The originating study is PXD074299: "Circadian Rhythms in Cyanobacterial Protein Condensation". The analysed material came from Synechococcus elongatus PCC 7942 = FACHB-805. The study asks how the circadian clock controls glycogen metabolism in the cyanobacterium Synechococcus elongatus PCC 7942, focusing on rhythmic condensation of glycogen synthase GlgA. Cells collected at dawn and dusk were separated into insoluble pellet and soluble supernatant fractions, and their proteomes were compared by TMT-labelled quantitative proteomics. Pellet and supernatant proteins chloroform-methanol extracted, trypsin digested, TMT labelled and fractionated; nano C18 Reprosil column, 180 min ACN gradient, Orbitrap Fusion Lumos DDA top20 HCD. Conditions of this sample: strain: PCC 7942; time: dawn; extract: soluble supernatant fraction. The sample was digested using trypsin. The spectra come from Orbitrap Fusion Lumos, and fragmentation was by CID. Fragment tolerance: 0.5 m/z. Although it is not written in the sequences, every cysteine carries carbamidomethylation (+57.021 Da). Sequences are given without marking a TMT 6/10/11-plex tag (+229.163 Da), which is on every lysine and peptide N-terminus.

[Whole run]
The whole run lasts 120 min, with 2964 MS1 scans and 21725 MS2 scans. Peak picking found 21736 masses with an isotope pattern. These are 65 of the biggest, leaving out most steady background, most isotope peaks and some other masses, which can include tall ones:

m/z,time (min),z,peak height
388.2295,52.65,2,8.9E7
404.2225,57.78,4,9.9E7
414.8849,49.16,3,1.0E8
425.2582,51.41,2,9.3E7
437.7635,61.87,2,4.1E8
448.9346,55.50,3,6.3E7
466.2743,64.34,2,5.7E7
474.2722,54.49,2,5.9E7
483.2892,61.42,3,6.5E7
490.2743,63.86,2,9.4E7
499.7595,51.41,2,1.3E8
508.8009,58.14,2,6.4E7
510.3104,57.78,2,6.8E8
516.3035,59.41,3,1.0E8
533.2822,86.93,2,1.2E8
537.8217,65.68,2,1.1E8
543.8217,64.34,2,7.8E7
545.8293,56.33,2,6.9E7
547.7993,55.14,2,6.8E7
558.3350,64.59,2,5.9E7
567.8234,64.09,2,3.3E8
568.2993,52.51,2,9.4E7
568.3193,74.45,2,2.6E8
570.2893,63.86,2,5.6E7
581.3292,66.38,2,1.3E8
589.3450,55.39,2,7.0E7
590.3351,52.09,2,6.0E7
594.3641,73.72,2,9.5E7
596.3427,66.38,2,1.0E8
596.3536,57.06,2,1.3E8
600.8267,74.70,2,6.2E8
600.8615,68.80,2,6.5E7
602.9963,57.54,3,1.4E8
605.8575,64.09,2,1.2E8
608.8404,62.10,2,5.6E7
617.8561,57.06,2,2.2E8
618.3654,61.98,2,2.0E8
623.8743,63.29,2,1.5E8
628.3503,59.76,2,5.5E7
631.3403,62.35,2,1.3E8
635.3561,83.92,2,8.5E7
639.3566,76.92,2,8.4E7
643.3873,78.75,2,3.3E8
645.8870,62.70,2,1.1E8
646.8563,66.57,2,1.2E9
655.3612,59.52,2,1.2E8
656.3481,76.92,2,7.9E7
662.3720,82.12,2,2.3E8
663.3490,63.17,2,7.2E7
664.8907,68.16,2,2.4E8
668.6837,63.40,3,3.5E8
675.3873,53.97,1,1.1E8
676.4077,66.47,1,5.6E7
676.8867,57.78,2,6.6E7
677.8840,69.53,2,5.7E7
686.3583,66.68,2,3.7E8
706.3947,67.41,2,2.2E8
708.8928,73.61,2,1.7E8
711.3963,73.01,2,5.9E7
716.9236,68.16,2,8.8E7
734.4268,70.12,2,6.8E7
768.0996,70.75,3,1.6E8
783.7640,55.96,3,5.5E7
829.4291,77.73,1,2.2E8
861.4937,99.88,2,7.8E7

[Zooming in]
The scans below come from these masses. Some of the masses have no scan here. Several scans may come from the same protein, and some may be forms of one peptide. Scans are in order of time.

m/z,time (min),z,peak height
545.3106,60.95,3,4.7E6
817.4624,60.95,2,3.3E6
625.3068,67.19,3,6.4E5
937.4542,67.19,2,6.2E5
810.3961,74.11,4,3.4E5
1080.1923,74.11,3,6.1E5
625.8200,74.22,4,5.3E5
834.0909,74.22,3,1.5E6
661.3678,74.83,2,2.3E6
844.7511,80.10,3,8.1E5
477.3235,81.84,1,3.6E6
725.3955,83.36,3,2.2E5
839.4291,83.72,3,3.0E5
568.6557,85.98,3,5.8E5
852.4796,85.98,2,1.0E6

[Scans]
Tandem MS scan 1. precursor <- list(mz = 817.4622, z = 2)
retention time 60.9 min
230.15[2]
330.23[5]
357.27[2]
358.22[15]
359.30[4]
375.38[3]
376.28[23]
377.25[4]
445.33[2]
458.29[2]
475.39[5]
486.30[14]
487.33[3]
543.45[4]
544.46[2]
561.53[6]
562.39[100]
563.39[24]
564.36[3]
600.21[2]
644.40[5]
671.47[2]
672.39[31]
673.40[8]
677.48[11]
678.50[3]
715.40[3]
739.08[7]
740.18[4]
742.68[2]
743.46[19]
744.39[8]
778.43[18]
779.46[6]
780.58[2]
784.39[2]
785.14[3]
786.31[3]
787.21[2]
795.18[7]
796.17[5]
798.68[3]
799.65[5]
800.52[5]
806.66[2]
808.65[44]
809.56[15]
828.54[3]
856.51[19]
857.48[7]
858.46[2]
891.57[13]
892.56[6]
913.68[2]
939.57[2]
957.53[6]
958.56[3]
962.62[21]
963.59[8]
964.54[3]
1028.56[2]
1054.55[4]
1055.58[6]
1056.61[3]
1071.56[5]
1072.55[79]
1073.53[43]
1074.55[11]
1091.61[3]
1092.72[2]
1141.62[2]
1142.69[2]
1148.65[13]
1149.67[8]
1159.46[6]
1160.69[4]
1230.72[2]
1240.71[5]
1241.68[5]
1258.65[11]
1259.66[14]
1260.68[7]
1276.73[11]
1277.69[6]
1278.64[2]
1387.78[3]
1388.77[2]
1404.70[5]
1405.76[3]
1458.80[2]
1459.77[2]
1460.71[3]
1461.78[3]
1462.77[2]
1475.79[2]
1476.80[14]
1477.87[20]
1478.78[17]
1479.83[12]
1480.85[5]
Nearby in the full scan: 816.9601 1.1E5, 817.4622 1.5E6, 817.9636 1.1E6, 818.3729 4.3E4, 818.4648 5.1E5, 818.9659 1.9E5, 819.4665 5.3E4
Fragment assignments: {"y1+ +K": 376.28, "y2+ +V": 475.39, "y3+ +S": 562.39, "y4+ +D": 677.48, "y5+ +T": 778.43, "y6+ +L": 891.57, "y7+ +A": 962.62, "y8+ +E": 1091.61, "y9+ +G": 1148.65, "y10+ +Q": 1276.73, "b1+ +Q": 358.22, "b2+ +Q": 486.30, "b3+ +G": 543.45, "b4+ +E": 672.39, "b5+ +A": 743.46, "b6+ +L": 856.51, "b7+ +T": 957.53, "b8+ +D": 1072.55, "b9+ +S": 1159.46, "b10+ +V": 1258.65, "y10-NH3+": 1259.66, "b7-H2O+": 939.57, "b8-H2O+": 1054.55, "b8-NH3+": 1055.58, "b9-H2O+": 1141.62, "b10-H2O+": 1240.71, "a1+": 330.23, "a4+": 644.40, "a5+": 715.40, "a6+": 828.54, "p-H2O++": 808.65, "y1+ iso1": 377.25, "b2+ iso1": 487.33, "y3+ iso1": 563.39, "b4+ iso1": 673.40, "y4+ iso1": 678.50, "b5+ iso1": 744.39, "y5+ iso1": 779.46, "b6+ iso1": 857.48, "y6+ iso1": 892.56, "b7+ iso1": 958.56, "y7+ iso1": 963.59, "b8-NH3+ iso1": 1056.61, "b8+ iso1": 1073.53, "y9+ iso1": 1149.67, "y10-NH3+ iso1": 1260.68, "y10+ iso1": 1277.69}
Best match: QQGEALTDSVK
Match probability: 0.99

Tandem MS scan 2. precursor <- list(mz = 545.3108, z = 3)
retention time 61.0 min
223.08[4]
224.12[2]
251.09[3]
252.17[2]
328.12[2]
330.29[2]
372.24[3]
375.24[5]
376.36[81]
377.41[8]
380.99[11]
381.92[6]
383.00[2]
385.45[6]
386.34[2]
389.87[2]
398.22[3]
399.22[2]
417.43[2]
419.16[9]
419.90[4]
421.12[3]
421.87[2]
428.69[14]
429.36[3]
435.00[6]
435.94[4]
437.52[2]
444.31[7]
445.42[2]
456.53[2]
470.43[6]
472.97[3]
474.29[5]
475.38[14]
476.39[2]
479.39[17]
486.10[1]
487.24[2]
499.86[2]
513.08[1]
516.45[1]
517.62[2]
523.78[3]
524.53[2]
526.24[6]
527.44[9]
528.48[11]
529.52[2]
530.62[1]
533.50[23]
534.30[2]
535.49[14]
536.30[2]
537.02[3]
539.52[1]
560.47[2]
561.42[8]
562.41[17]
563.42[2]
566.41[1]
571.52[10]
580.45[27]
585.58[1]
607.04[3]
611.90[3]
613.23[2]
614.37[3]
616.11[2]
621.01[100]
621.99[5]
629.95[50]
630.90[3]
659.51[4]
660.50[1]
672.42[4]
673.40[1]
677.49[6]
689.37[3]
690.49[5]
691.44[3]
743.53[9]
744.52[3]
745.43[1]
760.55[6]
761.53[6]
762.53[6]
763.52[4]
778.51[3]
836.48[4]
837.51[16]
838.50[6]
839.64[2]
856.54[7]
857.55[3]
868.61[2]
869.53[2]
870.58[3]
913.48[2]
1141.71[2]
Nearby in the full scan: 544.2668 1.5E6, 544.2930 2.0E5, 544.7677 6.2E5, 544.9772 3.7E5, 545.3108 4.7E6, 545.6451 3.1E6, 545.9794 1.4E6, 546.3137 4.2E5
The same neutral mass as scan 1, at another charge and at about the same time. The peaks in common include scan 1's b4+, b5+, b6+, y1+, y2+, y3+, y4+ and y5+.
Fragment assignments: {"y1+ +K": 376.36, "y2+ +V": 475.38, "y3+ +S": 562.41, "y4+ +D": 677.49, "y5+ +T": 778.51, "y5++": 389.87, "b4+": 672.42, "b5+ +A": 743.53, "b5++": 372.24, "b6+ +L": 856.54, "b6++": 428.69, "b7++ +T": 479.39, "b9++ +DS": 580.45, "b10++ +V": 629.95, "y5-H2O+": 760.55, "y5-H2O++": 380.99, "b9-H2O++": 571.52, "b10-H2O++": 621.01, "a1+": 330.29, "y1+ iso1": 377.41, "y2+ iso1": 476.39, "y3+ iso1": 563.42, "b4+ iso1": 673.40, "b5+ iso1": 744.52, "b6+ iso1": 857.55}
Best match: QQGEALTDSVK
Match probability: 0.99

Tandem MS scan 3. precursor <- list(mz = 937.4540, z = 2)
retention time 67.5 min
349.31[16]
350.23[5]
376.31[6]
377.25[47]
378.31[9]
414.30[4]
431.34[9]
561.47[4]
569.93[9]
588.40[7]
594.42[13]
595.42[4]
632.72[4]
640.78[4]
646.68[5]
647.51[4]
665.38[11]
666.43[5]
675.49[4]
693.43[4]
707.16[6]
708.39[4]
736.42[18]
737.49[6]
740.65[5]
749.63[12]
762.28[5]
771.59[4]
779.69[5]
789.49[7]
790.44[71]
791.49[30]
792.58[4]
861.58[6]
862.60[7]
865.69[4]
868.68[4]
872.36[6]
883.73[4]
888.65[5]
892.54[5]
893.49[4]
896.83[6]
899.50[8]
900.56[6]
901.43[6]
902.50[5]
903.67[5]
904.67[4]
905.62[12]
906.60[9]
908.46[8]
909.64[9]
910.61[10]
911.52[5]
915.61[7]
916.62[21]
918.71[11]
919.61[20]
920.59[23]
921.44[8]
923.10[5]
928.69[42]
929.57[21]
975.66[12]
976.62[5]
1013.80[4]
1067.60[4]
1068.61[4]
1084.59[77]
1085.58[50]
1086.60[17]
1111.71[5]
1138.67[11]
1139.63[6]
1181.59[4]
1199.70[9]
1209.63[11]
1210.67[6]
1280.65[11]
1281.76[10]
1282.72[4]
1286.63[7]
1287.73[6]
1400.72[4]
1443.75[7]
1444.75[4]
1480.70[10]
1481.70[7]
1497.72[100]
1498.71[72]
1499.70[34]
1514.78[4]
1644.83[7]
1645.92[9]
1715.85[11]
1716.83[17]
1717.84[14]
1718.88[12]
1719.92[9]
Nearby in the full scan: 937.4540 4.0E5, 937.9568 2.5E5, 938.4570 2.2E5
Fragment assignments: {"y4+": 431.34, "y5+ +Y": 594.42, "y6+ +A": 665.38, "y7+ +A": 736.42, "y8+ +Y": 899.50, "y10+ +AN": 1084.59, "y11+ +D": 1199.70, "y12+ +S": 1286.63, "y13+ +N": 1400.72, "y14+ +P": 1497.72, "y14++": 749.63, "b1+ +F": 377.25, "b3+ +PN": 588.40, "b4+ +S": 675.49, "b5+ +D": 790.44, "b6+ +A": 861.58, "b7+ +N": 975.66, "b8+ +Y": 1138.67, "b9+ +A": 1209.63, "b10+ +A": 1280.65, "b11+ +Y": 1443.75, "b12+ +A": 1514.78, "y4-NH3+": 414.30, "y10-NH3+": 1067.60, "y14-NH3+": 1480.70, "a1+": 349.31, "p-H2O++": 928.69, "b1+ iso1": 378.31, "y5+ iso1": 595.42, "y6+ iso1": 666.43, "y7+ iso1": 737.49, "b5+ iso1": 791.49, "b7+ iso1": 976.62, "y10+ iso1": 1085.58, "b8+ iso1": 1139.63, "b9+ iso1": 1210.67, "b10+ iso1": 1281.76, "y12+ iso1": 1287.73, "b11+ iso1": 1444.75, "y14-NH3+ iso1": 1481.70, "y14+ iso1": 1498.71}
Best match: FPNSDANYAAYAQGR
Match probability: 0.99

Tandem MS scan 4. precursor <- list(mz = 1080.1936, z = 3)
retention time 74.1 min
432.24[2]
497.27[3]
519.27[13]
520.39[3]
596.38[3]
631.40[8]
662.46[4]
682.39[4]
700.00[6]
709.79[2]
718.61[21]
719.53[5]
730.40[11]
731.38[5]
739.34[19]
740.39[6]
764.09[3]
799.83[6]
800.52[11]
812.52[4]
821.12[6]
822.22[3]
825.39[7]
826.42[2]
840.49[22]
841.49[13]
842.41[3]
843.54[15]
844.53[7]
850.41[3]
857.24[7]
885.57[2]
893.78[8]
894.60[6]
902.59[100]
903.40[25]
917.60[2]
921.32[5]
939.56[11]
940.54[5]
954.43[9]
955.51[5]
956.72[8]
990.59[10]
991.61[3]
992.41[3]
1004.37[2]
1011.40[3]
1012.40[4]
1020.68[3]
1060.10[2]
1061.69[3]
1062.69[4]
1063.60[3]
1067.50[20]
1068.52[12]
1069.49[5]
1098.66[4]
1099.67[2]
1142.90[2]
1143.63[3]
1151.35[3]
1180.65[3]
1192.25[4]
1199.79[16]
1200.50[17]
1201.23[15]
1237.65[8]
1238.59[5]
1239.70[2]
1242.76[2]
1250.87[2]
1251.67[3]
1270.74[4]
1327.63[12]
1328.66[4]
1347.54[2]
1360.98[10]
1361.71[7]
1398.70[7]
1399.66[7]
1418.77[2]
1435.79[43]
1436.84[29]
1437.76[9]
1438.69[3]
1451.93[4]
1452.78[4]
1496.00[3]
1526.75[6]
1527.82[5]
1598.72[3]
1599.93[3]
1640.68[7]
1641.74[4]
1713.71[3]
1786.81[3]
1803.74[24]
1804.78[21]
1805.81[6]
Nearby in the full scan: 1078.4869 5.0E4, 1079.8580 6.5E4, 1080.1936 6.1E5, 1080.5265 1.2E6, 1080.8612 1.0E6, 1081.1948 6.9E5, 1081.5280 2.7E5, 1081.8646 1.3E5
Fragment assignments: {"y4+": 432.24, "y5+ +S": 519.27, "y6+ +Y": 682.39, "y7+ +G": 739.34, "y8+ +T": 840.49, "y9+ +V": 939.56, "y10+ +Q": 1067.50, "y11+ +L": 1180.65, "y12+ +G": 1237.65, "y14+ +PT": 1435.79, "y14++": 718.61, "y15+ +Y": 1598.72, "y19++": 1020.68, "b4+": 662.46, "b5+ +Y": 825.39, "b6+ +E": 954.43, "b7+ +G": 1011.40, "b10+ +STQ": 1327.63, "b11+ +A": 1398.70, "b12+ +Q": 1526.75, "b13+ +N": 1640.68, "b14+ +Y": 1803.74, "b14++": 902.59, "b20++": 1200.50, "b23++ +TGY": 1360.98, "y14-NH3+": 1418.77, "b14-NH3+": 1786.81, "y7+ iso1": 740.39, "b5+ iso1": 826.42, "y8+ iso1": 841.49, "y9+ iso1": 940.54, "b6+ iso1": 955.51, "y10+ iso1": 1068.52, "y12+ iso1": 1238.59, "b10+ iso1": 1328.66, "b11+ iso1": 1399.66, "y14+ iso1": 1436.84, "b12+ iso1": 1527.82, "b13+ iso1": 1641.74, "b14+ iso1": 1804.78}
Best match: GNFNYEGSTQAQNYPTGLQVTGYSISGR
Match probability: 0.99

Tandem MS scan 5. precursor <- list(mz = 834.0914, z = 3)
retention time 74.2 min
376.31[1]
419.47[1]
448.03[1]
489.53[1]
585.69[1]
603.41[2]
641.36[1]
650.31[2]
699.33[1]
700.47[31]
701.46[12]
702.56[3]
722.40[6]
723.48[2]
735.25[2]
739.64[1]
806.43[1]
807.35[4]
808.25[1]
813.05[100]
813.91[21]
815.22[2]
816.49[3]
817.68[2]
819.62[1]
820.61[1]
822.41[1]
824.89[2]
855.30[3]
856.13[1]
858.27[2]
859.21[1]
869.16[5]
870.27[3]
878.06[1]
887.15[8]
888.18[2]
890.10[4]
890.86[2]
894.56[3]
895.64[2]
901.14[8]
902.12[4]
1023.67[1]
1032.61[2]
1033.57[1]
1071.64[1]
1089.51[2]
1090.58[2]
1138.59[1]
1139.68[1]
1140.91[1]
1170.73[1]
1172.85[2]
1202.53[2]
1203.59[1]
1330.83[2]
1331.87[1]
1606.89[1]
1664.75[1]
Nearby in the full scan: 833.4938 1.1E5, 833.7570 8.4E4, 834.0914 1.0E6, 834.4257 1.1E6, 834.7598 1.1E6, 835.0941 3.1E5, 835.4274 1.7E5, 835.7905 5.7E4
Fragment assignments: {"y3+ +NLK": 603.41, "y4+ +P": 700.47, "y6+ +GH": 894.56, "y9++ +QFE": 650.31, "y11++ +GI": 735.25, "y12++ +Y": 816.49, "y13++ +M[Oxidation]": 890.10, "b4+": 722.40, "b8+": 1202.53, "b13++": 901.14, "y12-H2O++": 807.35, "y4+ iso1": 701.46, "b4+ iso1": 723.48, "y6+ iso1": 895.64, "b8+ iso1": 1203.59}
Best match: ETFDM[Oxidation]YGIQFEGHPNLK
Match probability: 0.99

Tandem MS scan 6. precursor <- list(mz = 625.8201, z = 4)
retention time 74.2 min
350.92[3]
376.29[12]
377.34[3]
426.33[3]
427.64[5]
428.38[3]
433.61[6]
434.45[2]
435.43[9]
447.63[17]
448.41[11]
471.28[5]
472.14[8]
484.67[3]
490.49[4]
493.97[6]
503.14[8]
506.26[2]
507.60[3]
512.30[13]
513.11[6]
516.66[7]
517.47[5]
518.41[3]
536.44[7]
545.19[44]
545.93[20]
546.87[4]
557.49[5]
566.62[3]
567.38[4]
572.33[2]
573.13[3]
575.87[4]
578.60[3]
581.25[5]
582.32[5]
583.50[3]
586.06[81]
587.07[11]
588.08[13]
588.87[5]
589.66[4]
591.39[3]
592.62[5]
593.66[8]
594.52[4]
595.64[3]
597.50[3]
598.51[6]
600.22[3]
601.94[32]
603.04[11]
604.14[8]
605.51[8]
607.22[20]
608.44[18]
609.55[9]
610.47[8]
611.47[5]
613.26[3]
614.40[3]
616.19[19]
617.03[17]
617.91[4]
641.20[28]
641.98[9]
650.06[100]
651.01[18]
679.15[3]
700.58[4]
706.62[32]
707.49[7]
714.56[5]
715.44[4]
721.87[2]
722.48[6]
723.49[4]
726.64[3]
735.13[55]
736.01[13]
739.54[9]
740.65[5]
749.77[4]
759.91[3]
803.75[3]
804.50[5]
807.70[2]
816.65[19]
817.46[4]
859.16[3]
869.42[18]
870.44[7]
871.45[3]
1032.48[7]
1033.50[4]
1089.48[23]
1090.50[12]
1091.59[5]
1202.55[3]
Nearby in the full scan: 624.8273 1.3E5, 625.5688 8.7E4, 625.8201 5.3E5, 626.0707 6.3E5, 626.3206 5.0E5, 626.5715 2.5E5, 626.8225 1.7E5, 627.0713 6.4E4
The same neutral mass as scan 5, in a different charge state and at about the same time. Shared peaks include scan 5's b8+, y9++, y11++ and y12++.
Fragment assignments: {"y1+ +K": 376.29, "y7++": 512.30, "y8++ +F": 586.06, "y9++ +Q": 650.06, "y10++ +I": 706.62, "y11++ +G": 735.13, "y12++ +Y": 816.65, "b3+ +ETF": 607.22, "b5+ +DM[Oxidation]": 869.42, "b5++": 435.43, "b6+ +Y": 1032.48, "b7+ +G": 1089.48, "b8+ +I": 1202.55, "b8++": 601.94, "b10++ +QF": 739.54, "y1+ iso1": 377.34, "b5+ iso1": 870.44, "b6+ iso1": 1033.50, "b7+ iso1": 1090.50}
Best match: ETFDM[Oxidation]YGIQFEGHPNLK
Match probability: 0.99

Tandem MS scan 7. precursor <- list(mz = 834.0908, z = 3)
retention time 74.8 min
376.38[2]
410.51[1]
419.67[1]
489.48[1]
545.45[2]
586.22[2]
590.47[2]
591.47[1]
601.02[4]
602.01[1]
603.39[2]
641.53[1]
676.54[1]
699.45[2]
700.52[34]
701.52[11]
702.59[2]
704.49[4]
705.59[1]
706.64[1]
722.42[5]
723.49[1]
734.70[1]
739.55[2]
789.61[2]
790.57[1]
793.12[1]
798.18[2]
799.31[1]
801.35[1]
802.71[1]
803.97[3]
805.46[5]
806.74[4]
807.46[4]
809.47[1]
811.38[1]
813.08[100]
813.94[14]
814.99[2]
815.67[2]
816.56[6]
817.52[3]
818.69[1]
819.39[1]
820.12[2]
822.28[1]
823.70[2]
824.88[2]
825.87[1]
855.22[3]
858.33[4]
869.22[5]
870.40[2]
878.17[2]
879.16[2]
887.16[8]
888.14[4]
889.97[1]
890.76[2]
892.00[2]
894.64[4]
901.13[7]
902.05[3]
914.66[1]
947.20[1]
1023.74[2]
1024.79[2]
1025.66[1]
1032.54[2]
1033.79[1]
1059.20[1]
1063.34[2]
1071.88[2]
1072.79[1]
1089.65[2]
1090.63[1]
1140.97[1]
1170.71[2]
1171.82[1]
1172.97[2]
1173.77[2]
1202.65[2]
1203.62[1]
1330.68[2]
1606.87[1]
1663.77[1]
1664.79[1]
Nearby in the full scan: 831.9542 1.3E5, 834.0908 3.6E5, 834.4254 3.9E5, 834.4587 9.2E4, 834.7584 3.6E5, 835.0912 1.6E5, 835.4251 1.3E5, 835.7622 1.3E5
Same neutral mass as scan 6, in a different charge state. The peaks in common include scan 6's b6+, b7+, b10++ and y12++.
Fragment assignments: {"y3+ +NLK": 603.39, "y4+ +P": 700.52, "y6+ +GH": 894.64, "y7+ +E": 1023.74, "y12++": 816.56, "b4+": 722.42, "b6+ +M[Oxidation]Y": 1032.54, "b7+ +G": 1089.65, "b10++ +IQF": 739.55, "b11++ +E": 803.97, "b13++ +GH": 901.13, "y12-H2O++": 807.46, "b4-H2O+": 704.49, "y4+ iso1": 701.52, "b4-H2O+ iso1": 705.59, "b4+ iso1": 723.49, "y7+ iso1": 1024.79, "b7+ iso1": 1090.63}
Best match: ETFDM[Oxidation]YGIQFEGHPNLK
Match probability: 0.99

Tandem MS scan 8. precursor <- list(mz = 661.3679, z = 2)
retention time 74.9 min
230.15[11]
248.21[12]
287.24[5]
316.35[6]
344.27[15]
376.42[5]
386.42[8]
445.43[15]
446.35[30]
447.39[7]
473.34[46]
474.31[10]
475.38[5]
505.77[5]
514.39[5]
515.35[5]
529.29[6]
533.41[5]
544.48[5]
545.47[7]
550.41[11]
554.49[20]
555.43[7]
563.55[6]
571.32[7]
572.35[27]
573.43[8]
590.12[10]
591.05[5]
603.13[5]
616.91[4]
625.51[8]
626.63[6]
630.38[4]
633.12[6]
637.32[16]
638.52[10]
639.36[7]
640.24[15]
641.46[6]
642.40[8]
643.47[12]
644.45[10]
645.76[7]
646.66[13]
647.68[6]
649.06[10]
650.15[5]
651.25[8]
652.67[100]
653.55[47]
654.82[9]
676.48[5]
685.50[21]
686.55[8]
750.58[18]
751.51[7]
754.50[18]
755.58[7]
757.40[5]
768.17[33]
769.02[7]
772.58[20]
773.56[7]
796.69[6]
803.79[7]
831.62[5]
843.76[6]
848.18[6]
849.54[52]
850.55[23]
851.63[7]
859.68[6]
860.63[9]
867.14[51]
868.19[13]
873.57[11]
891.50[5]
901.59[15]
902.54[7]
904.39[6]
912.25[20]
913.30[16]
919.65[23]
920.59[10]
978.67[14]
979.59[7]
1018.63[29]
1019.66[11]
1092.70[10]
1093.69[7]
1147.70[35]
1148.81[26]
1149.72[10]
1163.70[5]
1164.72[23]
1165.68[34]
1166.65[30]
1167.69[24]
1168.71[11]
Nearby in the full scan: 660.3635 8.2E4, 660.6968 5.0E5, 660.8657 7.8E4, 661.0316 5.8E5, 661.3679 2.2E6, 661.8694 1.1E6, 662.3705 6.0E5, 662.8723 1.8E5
Fragment assignments: {"y4+": 550.41, "y5+ +S": 637.32, "y6+ +L": 750.58, "y7+ +V": 849.54, "y8+ +E": 978.67, "b1+ +N": 344.27, "b2+ +E": 473.34, "b3+ +V": 572.35, "b4+ +L": 685.50, "b5+ +S": 772.58, "b6+ +F": 919.65, "b7+ +V": 1018.63, "b8+ +E": 1147.70, "y2-NH3+": 287.24, "y4-NH3+": 533.41, "y7-H2O+": 831.62, "b3-H2O+": 554.49, "b5-H2O+": 754.50, "b6-H2O+": 901.59, "a1+": 316.35, "a2+": 445.43, "a3+": 544.48, "p-H2O++": 652.67, "b2+ iso1": 474.31, "b3+ iso1": 573.43, "b4+ iso1": 686.55, "y6+ iso1": 751.51, "b5+ iso1": 773.56, "y7+ iso1": 850.55, "b6+ iso1": 920.59, "y8+ iso1": 979.59, "b7+ iso1": 1019.66, "b8+ iso1": 1148.81}
Best match: NEVLSFVER
Match probability: 0.99

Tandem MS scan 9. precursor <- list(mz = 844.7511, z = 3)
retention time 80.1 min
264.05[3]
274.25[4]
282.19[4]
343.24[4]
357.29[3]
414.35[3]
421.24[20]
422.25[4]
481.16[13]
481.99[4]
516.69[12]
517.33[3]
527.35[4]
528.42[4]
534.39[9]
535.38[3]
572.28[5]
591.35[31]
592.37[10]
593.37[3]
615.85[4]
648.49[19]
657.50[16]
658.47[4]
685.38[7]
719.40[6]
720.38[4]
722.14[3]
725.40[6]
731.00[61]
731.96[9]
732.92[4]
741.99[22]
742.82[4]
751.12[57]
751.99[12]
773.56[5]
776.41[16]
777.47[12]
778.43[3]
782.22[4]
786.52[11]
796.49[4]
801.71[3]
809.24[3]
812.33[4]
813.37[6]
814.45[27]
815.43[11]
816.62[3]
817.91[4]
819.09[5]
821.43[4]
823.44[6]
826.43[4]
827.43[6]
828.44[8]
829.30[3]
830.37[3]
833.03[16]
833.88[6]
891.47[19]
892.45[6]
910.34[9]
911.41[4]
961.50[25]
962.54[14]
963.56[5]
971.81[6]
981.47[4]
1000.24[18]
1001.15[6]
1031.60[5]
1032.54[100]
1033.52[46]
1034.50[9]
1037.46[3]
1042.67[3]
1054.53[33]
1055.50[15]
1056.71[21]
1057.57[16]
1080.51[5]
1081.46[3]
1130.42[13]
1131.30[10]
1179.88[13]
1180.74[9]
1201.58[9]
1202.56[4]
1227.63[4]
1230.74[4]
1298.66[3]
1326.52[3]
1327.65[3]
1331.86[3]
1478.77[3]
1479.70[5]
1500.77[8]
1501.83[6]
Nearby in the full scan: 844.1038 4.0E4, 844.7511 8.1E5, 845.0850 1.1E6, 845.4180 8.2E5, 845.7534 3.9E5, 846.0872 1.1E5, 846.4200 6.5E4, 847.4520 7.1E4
Fragment assignments: {"y2+ +VR": 274.25, "y3+ +M[Oxidation]": 421.24, "y4+ +L": 534.39, "y5+ +G": 591.35, "y6+ +Q": 719.40, "y7+ +G": 776.41, "y8+ +D": 891.47, "y9+ +Y": 1054.53, "y10+ +F": 1201.58, "y13+ +PTT": 1500.77, "y13++": 751.12, "y14++ +A": 786.52, "b4+": 572.28, "b5+ +L": 685.38, "b6+ +E": 814.45, "b7+ +F": 961.50, "b8+ +A": 1032.54, "b10+ +PT": 1230.74, "b10++": 615.85, "b12+ +TF": 1478.77, "b13++ +Y": 821.43, "b17++": 1000.24, "b18++ +L": 1056.71, "b19++ +M[Oxidation]": 1130.42, "b20++ +V": 1179.88, "y9-NH3+": 1037.46, "y13-H2O++": 741.99, "b6-H2O+": 796.49, "b12-H2O++": 731.00, "b11-H2O++ or a5+": 657.50, "y3+ iso1": 422.25, "y4+ iso1": 535.38, "y5+ iso1": 592.37, "b6+ iso1": 815.43, "y8+ iso1": 892.45, "b7+ iso1": 962.54, "b8+ iso1": 1033.52, "y9+ iso1": 1055.50, "y10+ iso1": 1202.56, "y13+ iso1": 1501.83}
Best match: GGNNLEFAPTTFYDGQGLM[Oxidation]VR
Match probability: 0.99

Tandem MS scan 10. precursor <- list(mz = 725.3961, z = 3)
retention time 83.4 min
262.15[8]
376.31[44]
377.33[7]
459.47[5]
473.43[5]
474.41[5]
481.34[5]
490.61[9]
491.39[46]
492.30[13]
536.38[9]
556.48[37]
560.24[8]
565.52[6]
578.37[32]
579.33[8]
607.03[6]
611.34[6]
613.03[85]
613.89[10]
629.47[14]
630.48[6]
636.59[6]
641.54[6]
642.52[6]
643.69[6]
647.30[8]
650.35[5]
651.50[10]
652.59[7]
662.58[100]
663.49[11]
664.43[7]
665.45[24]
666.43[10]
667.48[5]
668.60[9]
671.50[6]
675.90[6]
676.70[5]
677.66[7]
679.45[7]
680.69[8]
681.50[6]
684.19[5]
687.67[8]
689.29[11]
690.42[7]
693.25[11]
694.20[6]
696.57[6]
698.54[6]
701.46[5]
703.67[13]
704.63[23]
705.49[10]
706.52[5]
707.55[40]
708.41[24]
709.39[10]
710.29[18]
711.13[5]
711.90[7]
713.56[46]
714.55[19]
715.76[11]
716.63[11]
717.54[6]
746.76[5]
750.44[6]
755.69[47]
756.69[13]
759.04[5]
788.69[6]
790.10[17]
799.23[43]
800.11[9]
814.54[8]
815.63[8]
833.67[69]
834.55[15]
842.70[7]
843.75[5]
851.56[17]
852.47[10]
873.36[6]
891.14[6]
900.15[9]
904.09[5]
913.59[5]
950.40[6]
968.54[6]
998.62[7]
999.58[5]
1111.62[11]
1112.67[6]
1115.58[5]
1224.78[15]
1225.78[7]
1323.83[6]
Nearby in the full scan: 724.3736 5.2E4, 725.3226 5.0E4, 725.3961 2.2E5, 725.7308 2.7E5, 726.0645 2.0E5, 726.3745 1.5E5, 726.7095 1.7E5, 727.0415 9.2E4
Fragment assignments: {"y1+ +K": 376.31, "y2+ +D": 491.39, "y3+ +S": 578.37, "y4+ +S": 665.45, "b3+ +STF": 565.52, "b5+ +QG": 750.44, "b7+ +TF": 998.62, "b8+ +L": 1111.62, "b8++": 556.48, "b9+ +L": 1224.78, "b9++": 613.03, "b12++ +VEG": 755.69, "b13++ +S": 799.23, "b14++ +S": 842.70, "b15++ +D": 900.15, "y2-H2O+": 473.43, "b13-H2O++": 790.10, "b14-H2O++": 833.67, "y10++ or b10++": 662.58, "b6+ or y6+": 851.56, "y1+ iso1": 377.33, "y2+ iso1": 492.30, "y3+ iso1": 579.33, "y4+ iso1": 666.43, "b7+ iso1": 999.58, "b8+ iso1": 1112.67, "b9+ iso1": 1225.78}
Best match: STFQGTFLLVEGSSDK
Match probability: 0.99

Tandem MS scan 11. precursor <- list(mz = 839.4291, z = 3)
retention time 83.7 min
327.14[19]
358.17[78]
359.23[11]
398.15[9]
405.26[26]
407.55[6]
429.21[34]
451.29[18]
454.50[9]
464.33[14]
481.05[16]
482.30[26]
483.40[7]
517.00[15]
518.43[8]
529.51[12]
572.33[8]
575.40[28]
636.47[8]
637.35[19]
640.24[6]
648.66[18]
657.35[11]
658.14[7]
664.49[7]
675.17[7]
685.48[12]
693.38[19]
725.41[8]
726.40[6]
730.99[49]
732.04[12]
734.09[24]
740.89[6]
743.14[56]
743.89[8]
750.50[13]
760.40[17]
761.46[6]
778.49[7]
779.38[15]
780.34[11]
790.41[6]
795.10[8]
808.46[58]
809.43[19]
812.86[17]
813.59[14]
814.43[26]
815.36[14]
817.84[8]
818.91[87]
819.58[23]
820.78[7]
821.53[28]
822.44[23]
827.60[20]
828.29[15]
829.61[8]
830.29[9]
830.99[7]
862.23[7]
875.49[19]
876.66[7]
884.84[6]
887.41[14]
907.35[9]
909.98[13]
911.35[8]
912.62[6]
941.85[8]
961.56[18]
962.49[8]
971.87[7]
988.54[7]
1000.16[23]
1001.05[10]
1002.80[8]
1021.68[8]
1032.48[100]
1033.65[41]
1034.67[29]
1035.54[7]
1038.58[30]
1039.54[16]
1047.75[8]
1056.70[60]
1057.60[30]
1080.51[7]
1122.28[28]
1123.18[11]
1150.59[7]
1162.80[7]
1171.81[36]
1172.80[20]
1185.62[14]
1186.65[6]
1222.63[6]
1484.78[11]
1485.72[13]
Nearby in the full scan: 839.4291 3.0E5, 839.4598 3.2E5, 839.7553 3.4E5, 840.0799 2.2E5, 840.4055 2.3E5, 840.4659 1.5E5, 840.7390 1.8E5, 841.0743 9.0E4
Compared with scan 9, the neutral mass is about 15.97 Da lighter. Recurring here: that scan's b4+, b6+, b7+, b8+, b13++, b17++ and b18++. Shifted by that mass, divided by the ion's charge: that scan's b19++ to 1122.28, b20++ to 1171.81, y3+ to 405.26, y4+ to 518.43, y5+ to 575.40.
Fragment assignments: {"y3+ +MVR": 405.26, "y4+ +L": 518.43, "y5+ +G": 575.40, "y7+ +GQ": 760.40, "y8+ +D": 875.49, "y9+ +Y": 1038.58, "y10+ +F": 1185.62, "y13+ +PTT": 1484.78, "y13++": 743.14, "y14++ +A": 778.49, "b4+": 572.33, "b6+ +LE": 814.43, "b7+ +F": 961.56, "b8+ +A": 1032.48, "b13++": 821.53, "b17++": 1000.16, "b18++ +L": 1056.70, "b19++ +M": 1122.28, "b20++ +V": 1171.81, "b12-H2O++": 730.99, "b11-H2O++ or a5+": 657.35, "y7+ iso1": 761.46, "b6+ iso1": 815.36, "y8+ iso1": 876.66, "b7+ iso1": 962.49, "b8+ iso1": 1033.65, "y9+ iso1": 1039.54, "y10+ iso1": 1186.65, "y13+ iso1": 1485.72}
Best match: GGNNLEFAPTTFYDGQGLMVR
Match probability: 0.90

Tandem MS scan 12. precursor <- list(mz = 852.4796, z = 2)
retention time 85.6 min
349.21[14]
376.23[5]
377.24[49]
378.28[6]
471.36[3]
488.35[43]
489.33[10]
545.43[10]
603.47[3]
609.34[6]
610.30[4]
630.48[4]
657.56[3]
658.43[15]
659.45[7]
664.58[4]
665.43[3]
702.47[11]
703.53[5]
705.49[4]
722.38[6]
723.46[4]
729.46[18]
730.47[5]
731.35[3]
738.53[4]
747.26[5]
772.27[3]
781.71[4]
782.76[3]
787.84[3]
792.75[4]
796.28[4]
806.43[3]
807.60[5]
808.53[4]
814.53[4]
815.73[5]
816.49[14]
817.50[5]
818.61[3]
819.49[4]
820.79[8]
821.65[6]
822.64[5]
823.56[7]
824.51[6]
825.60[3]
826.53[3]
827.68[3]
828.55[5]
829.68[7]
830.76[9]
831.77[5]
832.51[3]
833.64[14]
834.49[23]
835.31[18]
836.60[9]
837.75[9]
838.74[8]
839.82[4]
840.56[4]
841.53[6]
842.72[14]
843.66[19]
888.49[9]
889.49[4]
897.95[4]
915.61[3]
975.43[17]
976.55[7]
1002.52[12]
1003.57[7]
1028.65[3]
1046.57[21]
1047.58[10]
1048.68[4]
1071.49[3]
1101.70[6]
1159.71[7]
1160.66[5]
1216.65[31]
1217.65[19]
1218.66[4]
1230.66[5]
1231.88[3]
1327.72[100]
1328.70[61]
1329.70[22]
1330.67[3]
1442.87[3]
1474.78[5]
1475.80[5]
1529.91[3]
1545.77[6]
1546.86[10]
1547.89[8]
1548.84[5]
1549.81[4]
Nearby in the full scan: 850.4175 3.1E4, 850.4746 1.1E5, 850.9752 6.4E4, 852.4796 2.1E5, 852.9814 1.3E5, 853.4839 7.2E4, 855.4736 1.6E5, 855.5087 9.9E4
Fragment assignments: {"y4+": 488.35, "y5+ +D": 603.47, "y6+ +V": 702.47, "y8+ +GE": 888.49, "y9+ +S": 975.43, "y10+ +A": 1046.57, "y11+ +L": 1159.71, "y12+ +A": 1230.66, "y13+ +P": 1327.72, "b1+ +F": 377.24, "b3+ +PA": 545.43, "b4+ +L": 658.43, "b5+ +A": 729.46, "b6+ +S": 816.49, "b8+ +GE": 1002.52, "b9+ +V": 1101.70, "b10+ +D": 1216.65, "b12+ +LL": 1442.87, "b13+ +S": 1529.91, "y4-NH3+": 471.36, "y7-NH3+": 814.53, "a1+": 349.21, "a4+": 630.48, "p-H2O++": 843.66, "b1+ iso1": 378.28, "y4+ iso1": 489.33, "b4+ iso1": 659.45, "y6+ iso1": 703.53, "b5+ iso1": 730.47, "b6+ iso1": 817.50, "y8+ iso1": 889.49, "y9+ iso1": 976.55, "b8+ iso1": 1003.57, "y10+ iso1": 1047.58, "y11+ iso1": 1160.66, "b10+ iso1": 1217.65, "y13+ iso1": 1328.70}
Best match: FPALASGEVDLLSR
Match probability: 0.99

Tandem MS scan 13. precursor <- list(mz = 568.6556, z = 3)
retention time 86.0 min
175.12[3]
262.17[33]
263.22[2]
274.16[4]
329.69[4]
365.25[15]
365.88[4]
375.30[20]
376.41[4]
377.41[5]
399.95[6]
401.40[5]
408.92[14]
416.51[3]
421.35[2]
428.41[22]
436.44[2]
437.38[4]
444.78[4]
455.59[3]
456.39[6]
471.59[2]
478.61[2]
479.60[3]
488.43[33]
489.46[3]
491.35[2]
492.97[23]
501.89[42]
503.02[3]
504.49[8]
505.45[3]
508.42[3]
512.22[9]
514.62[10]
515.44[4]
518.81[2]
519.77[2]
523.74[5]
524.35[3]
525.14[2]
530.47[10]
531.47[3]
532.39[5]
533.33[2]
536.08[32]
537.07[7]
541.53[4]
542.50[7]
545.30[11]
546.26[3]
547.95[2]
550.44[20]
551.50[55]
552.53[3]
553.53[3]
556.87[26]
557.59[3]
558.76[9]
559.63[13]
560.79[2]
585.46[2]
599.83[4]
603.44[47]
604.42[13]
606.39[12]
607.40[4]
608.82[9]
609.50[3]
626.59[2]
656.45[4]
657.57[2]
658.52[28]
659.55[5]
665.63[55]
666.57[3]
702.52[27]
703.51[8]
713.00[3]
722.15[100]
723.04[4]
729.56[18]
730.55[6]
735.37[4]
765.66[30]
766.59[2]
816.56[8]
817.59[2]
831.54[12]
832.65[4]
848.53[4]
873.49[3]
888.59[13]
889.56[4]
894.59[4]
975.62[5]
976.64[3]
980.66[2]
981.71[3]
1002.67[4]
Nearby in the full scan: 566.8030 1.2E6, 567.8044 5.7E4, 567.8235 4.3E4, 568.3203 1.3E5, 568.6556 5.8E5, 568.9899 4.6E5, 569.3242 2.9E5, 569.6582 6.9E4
The same neutral mass as scan 12, in a different charge state and at about the same time. Recurring here: that scan's b5+, b6+, b8+, y4+, y5+, y6+, y8+ and y9+.
Fragment assignments: {"y1+ +R": 175.12, "y2+ +S": 262.17, "y3+ +L": 375.30, "y4+ +L": 488.43, "y5+ +D": 603.44, "y6+ +V": 702.52, "y7+ +E": 831.54, "y8+ +G": 888.59, "y9+ +S": 975.62, "b1+ +F": 377.41, "b3+ +PA": 545.30, "b4+ +L": 658.52, "b5+ +A": 729.56, "b6+ +S": 816.56, "b6++": 408.92, "b8+ +GE": 1002.67, "b8++": 501.89, "b9++ +V": 551.50, "b10++ +D": 608.82, "b11++ +L": 665.63, "b12++ +L": 722.15, "b13++ +S": 765.66, "y5-H2O+": 585.46, "b2-H2O+": 456.39, "b7-H2O++": 428.41, "b8-H2O++": 492.97, "y3+ iso1": 376.41, "y4+ iso1": 489.46, "b3+ iso1": 546.26, "y5+ iso1": 604.42, "b4+ iso1": 659.55, "y6+ iso1": 703.51, "b5+ iso1": 730.55, "b6+ iso1": 817.59, "y7+ iso1": 832.65, "y8+ iso1": 889.56, "y9+ iso1": 976.64}
Best match: FPALASGEVDLLSR
Match probability: 0.99

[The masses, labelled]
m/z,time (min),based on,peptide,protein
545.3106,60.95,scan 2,QQGEALTDSVK,metG
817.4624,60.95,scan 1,QQGEALTDSVK,metG
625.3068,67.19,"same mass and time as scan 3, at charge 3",FPNSDANYAAYAQGR,"Extracellular solute-binding protein, family 3 (Q31RP1)"
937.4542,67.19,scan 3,FPNSDANYAAYAQGR,"Extracellular solute-binding protein, family 3 (Q31RP1)"
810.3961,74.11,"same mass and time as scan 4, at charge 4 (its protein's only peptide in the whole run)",GNFNYEGSTQAQNYPTGLQVTGYSISGR,Uncharacterized protein (Q31QR2) (rests on one peptide)
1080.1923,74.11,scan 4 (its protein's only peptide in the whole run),GNFNYEGSTQAQNYPTGLQVTGYSISGR,Uncharacterized protein (Q31QR2) (rests on one peptide)
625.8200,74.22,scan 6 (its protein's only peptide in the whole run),ETFDM[Oxidation]YGIQFEGHPNLK,ndhJ (rests on one peptide)
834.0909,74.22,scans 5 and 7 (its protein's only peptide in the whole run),ETFDM[Oxidation]YGIQFEGHPNLK,ndhJ (rests on one peptide)
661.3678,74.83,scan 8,NEVLSFVER,metG
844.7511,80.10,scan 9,GGNNLEFAPTTFYDGQGLM[Oxidation]VR,"Extracellular solute-binding protein, family 3 (Q31RP1)"
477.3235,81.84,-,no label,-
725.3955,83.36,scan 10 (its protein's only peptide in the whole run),STFQGTFLLVEGSSDK,DUF4435 domain-containing protein (Q31RV7) (rests on one peptide)
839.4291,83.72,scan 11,GGNNLEFAPTTFYDGQGLMVR,"Extracellular solute-binding protein, family 3 (Q31RP1)"
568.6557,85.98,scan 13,FPALASGEVDLLSR,"Extracellular solute-binding protein, family 3 (Q31RP1)"
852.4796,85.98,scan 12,FPALASGEVDLLSR,"Extracellular solute-binding protein, family 3 (Q31RP1)"

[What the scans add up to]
- Scans 1, 2 and 8: 2 peptides of Methionine--tRNA ligase (metG, Q31P47). These scans cover residues 190-198 and 391-401 of its 525 residues.
- Scans 3, 9, 11, 12 and 13: 3 peptides of Extracellular solute-binding protein, family 3 (Synpcc7942_0246, Q31RP1). These scans cover residues 107-120, 132-152 and 196-210 of its 359 residues.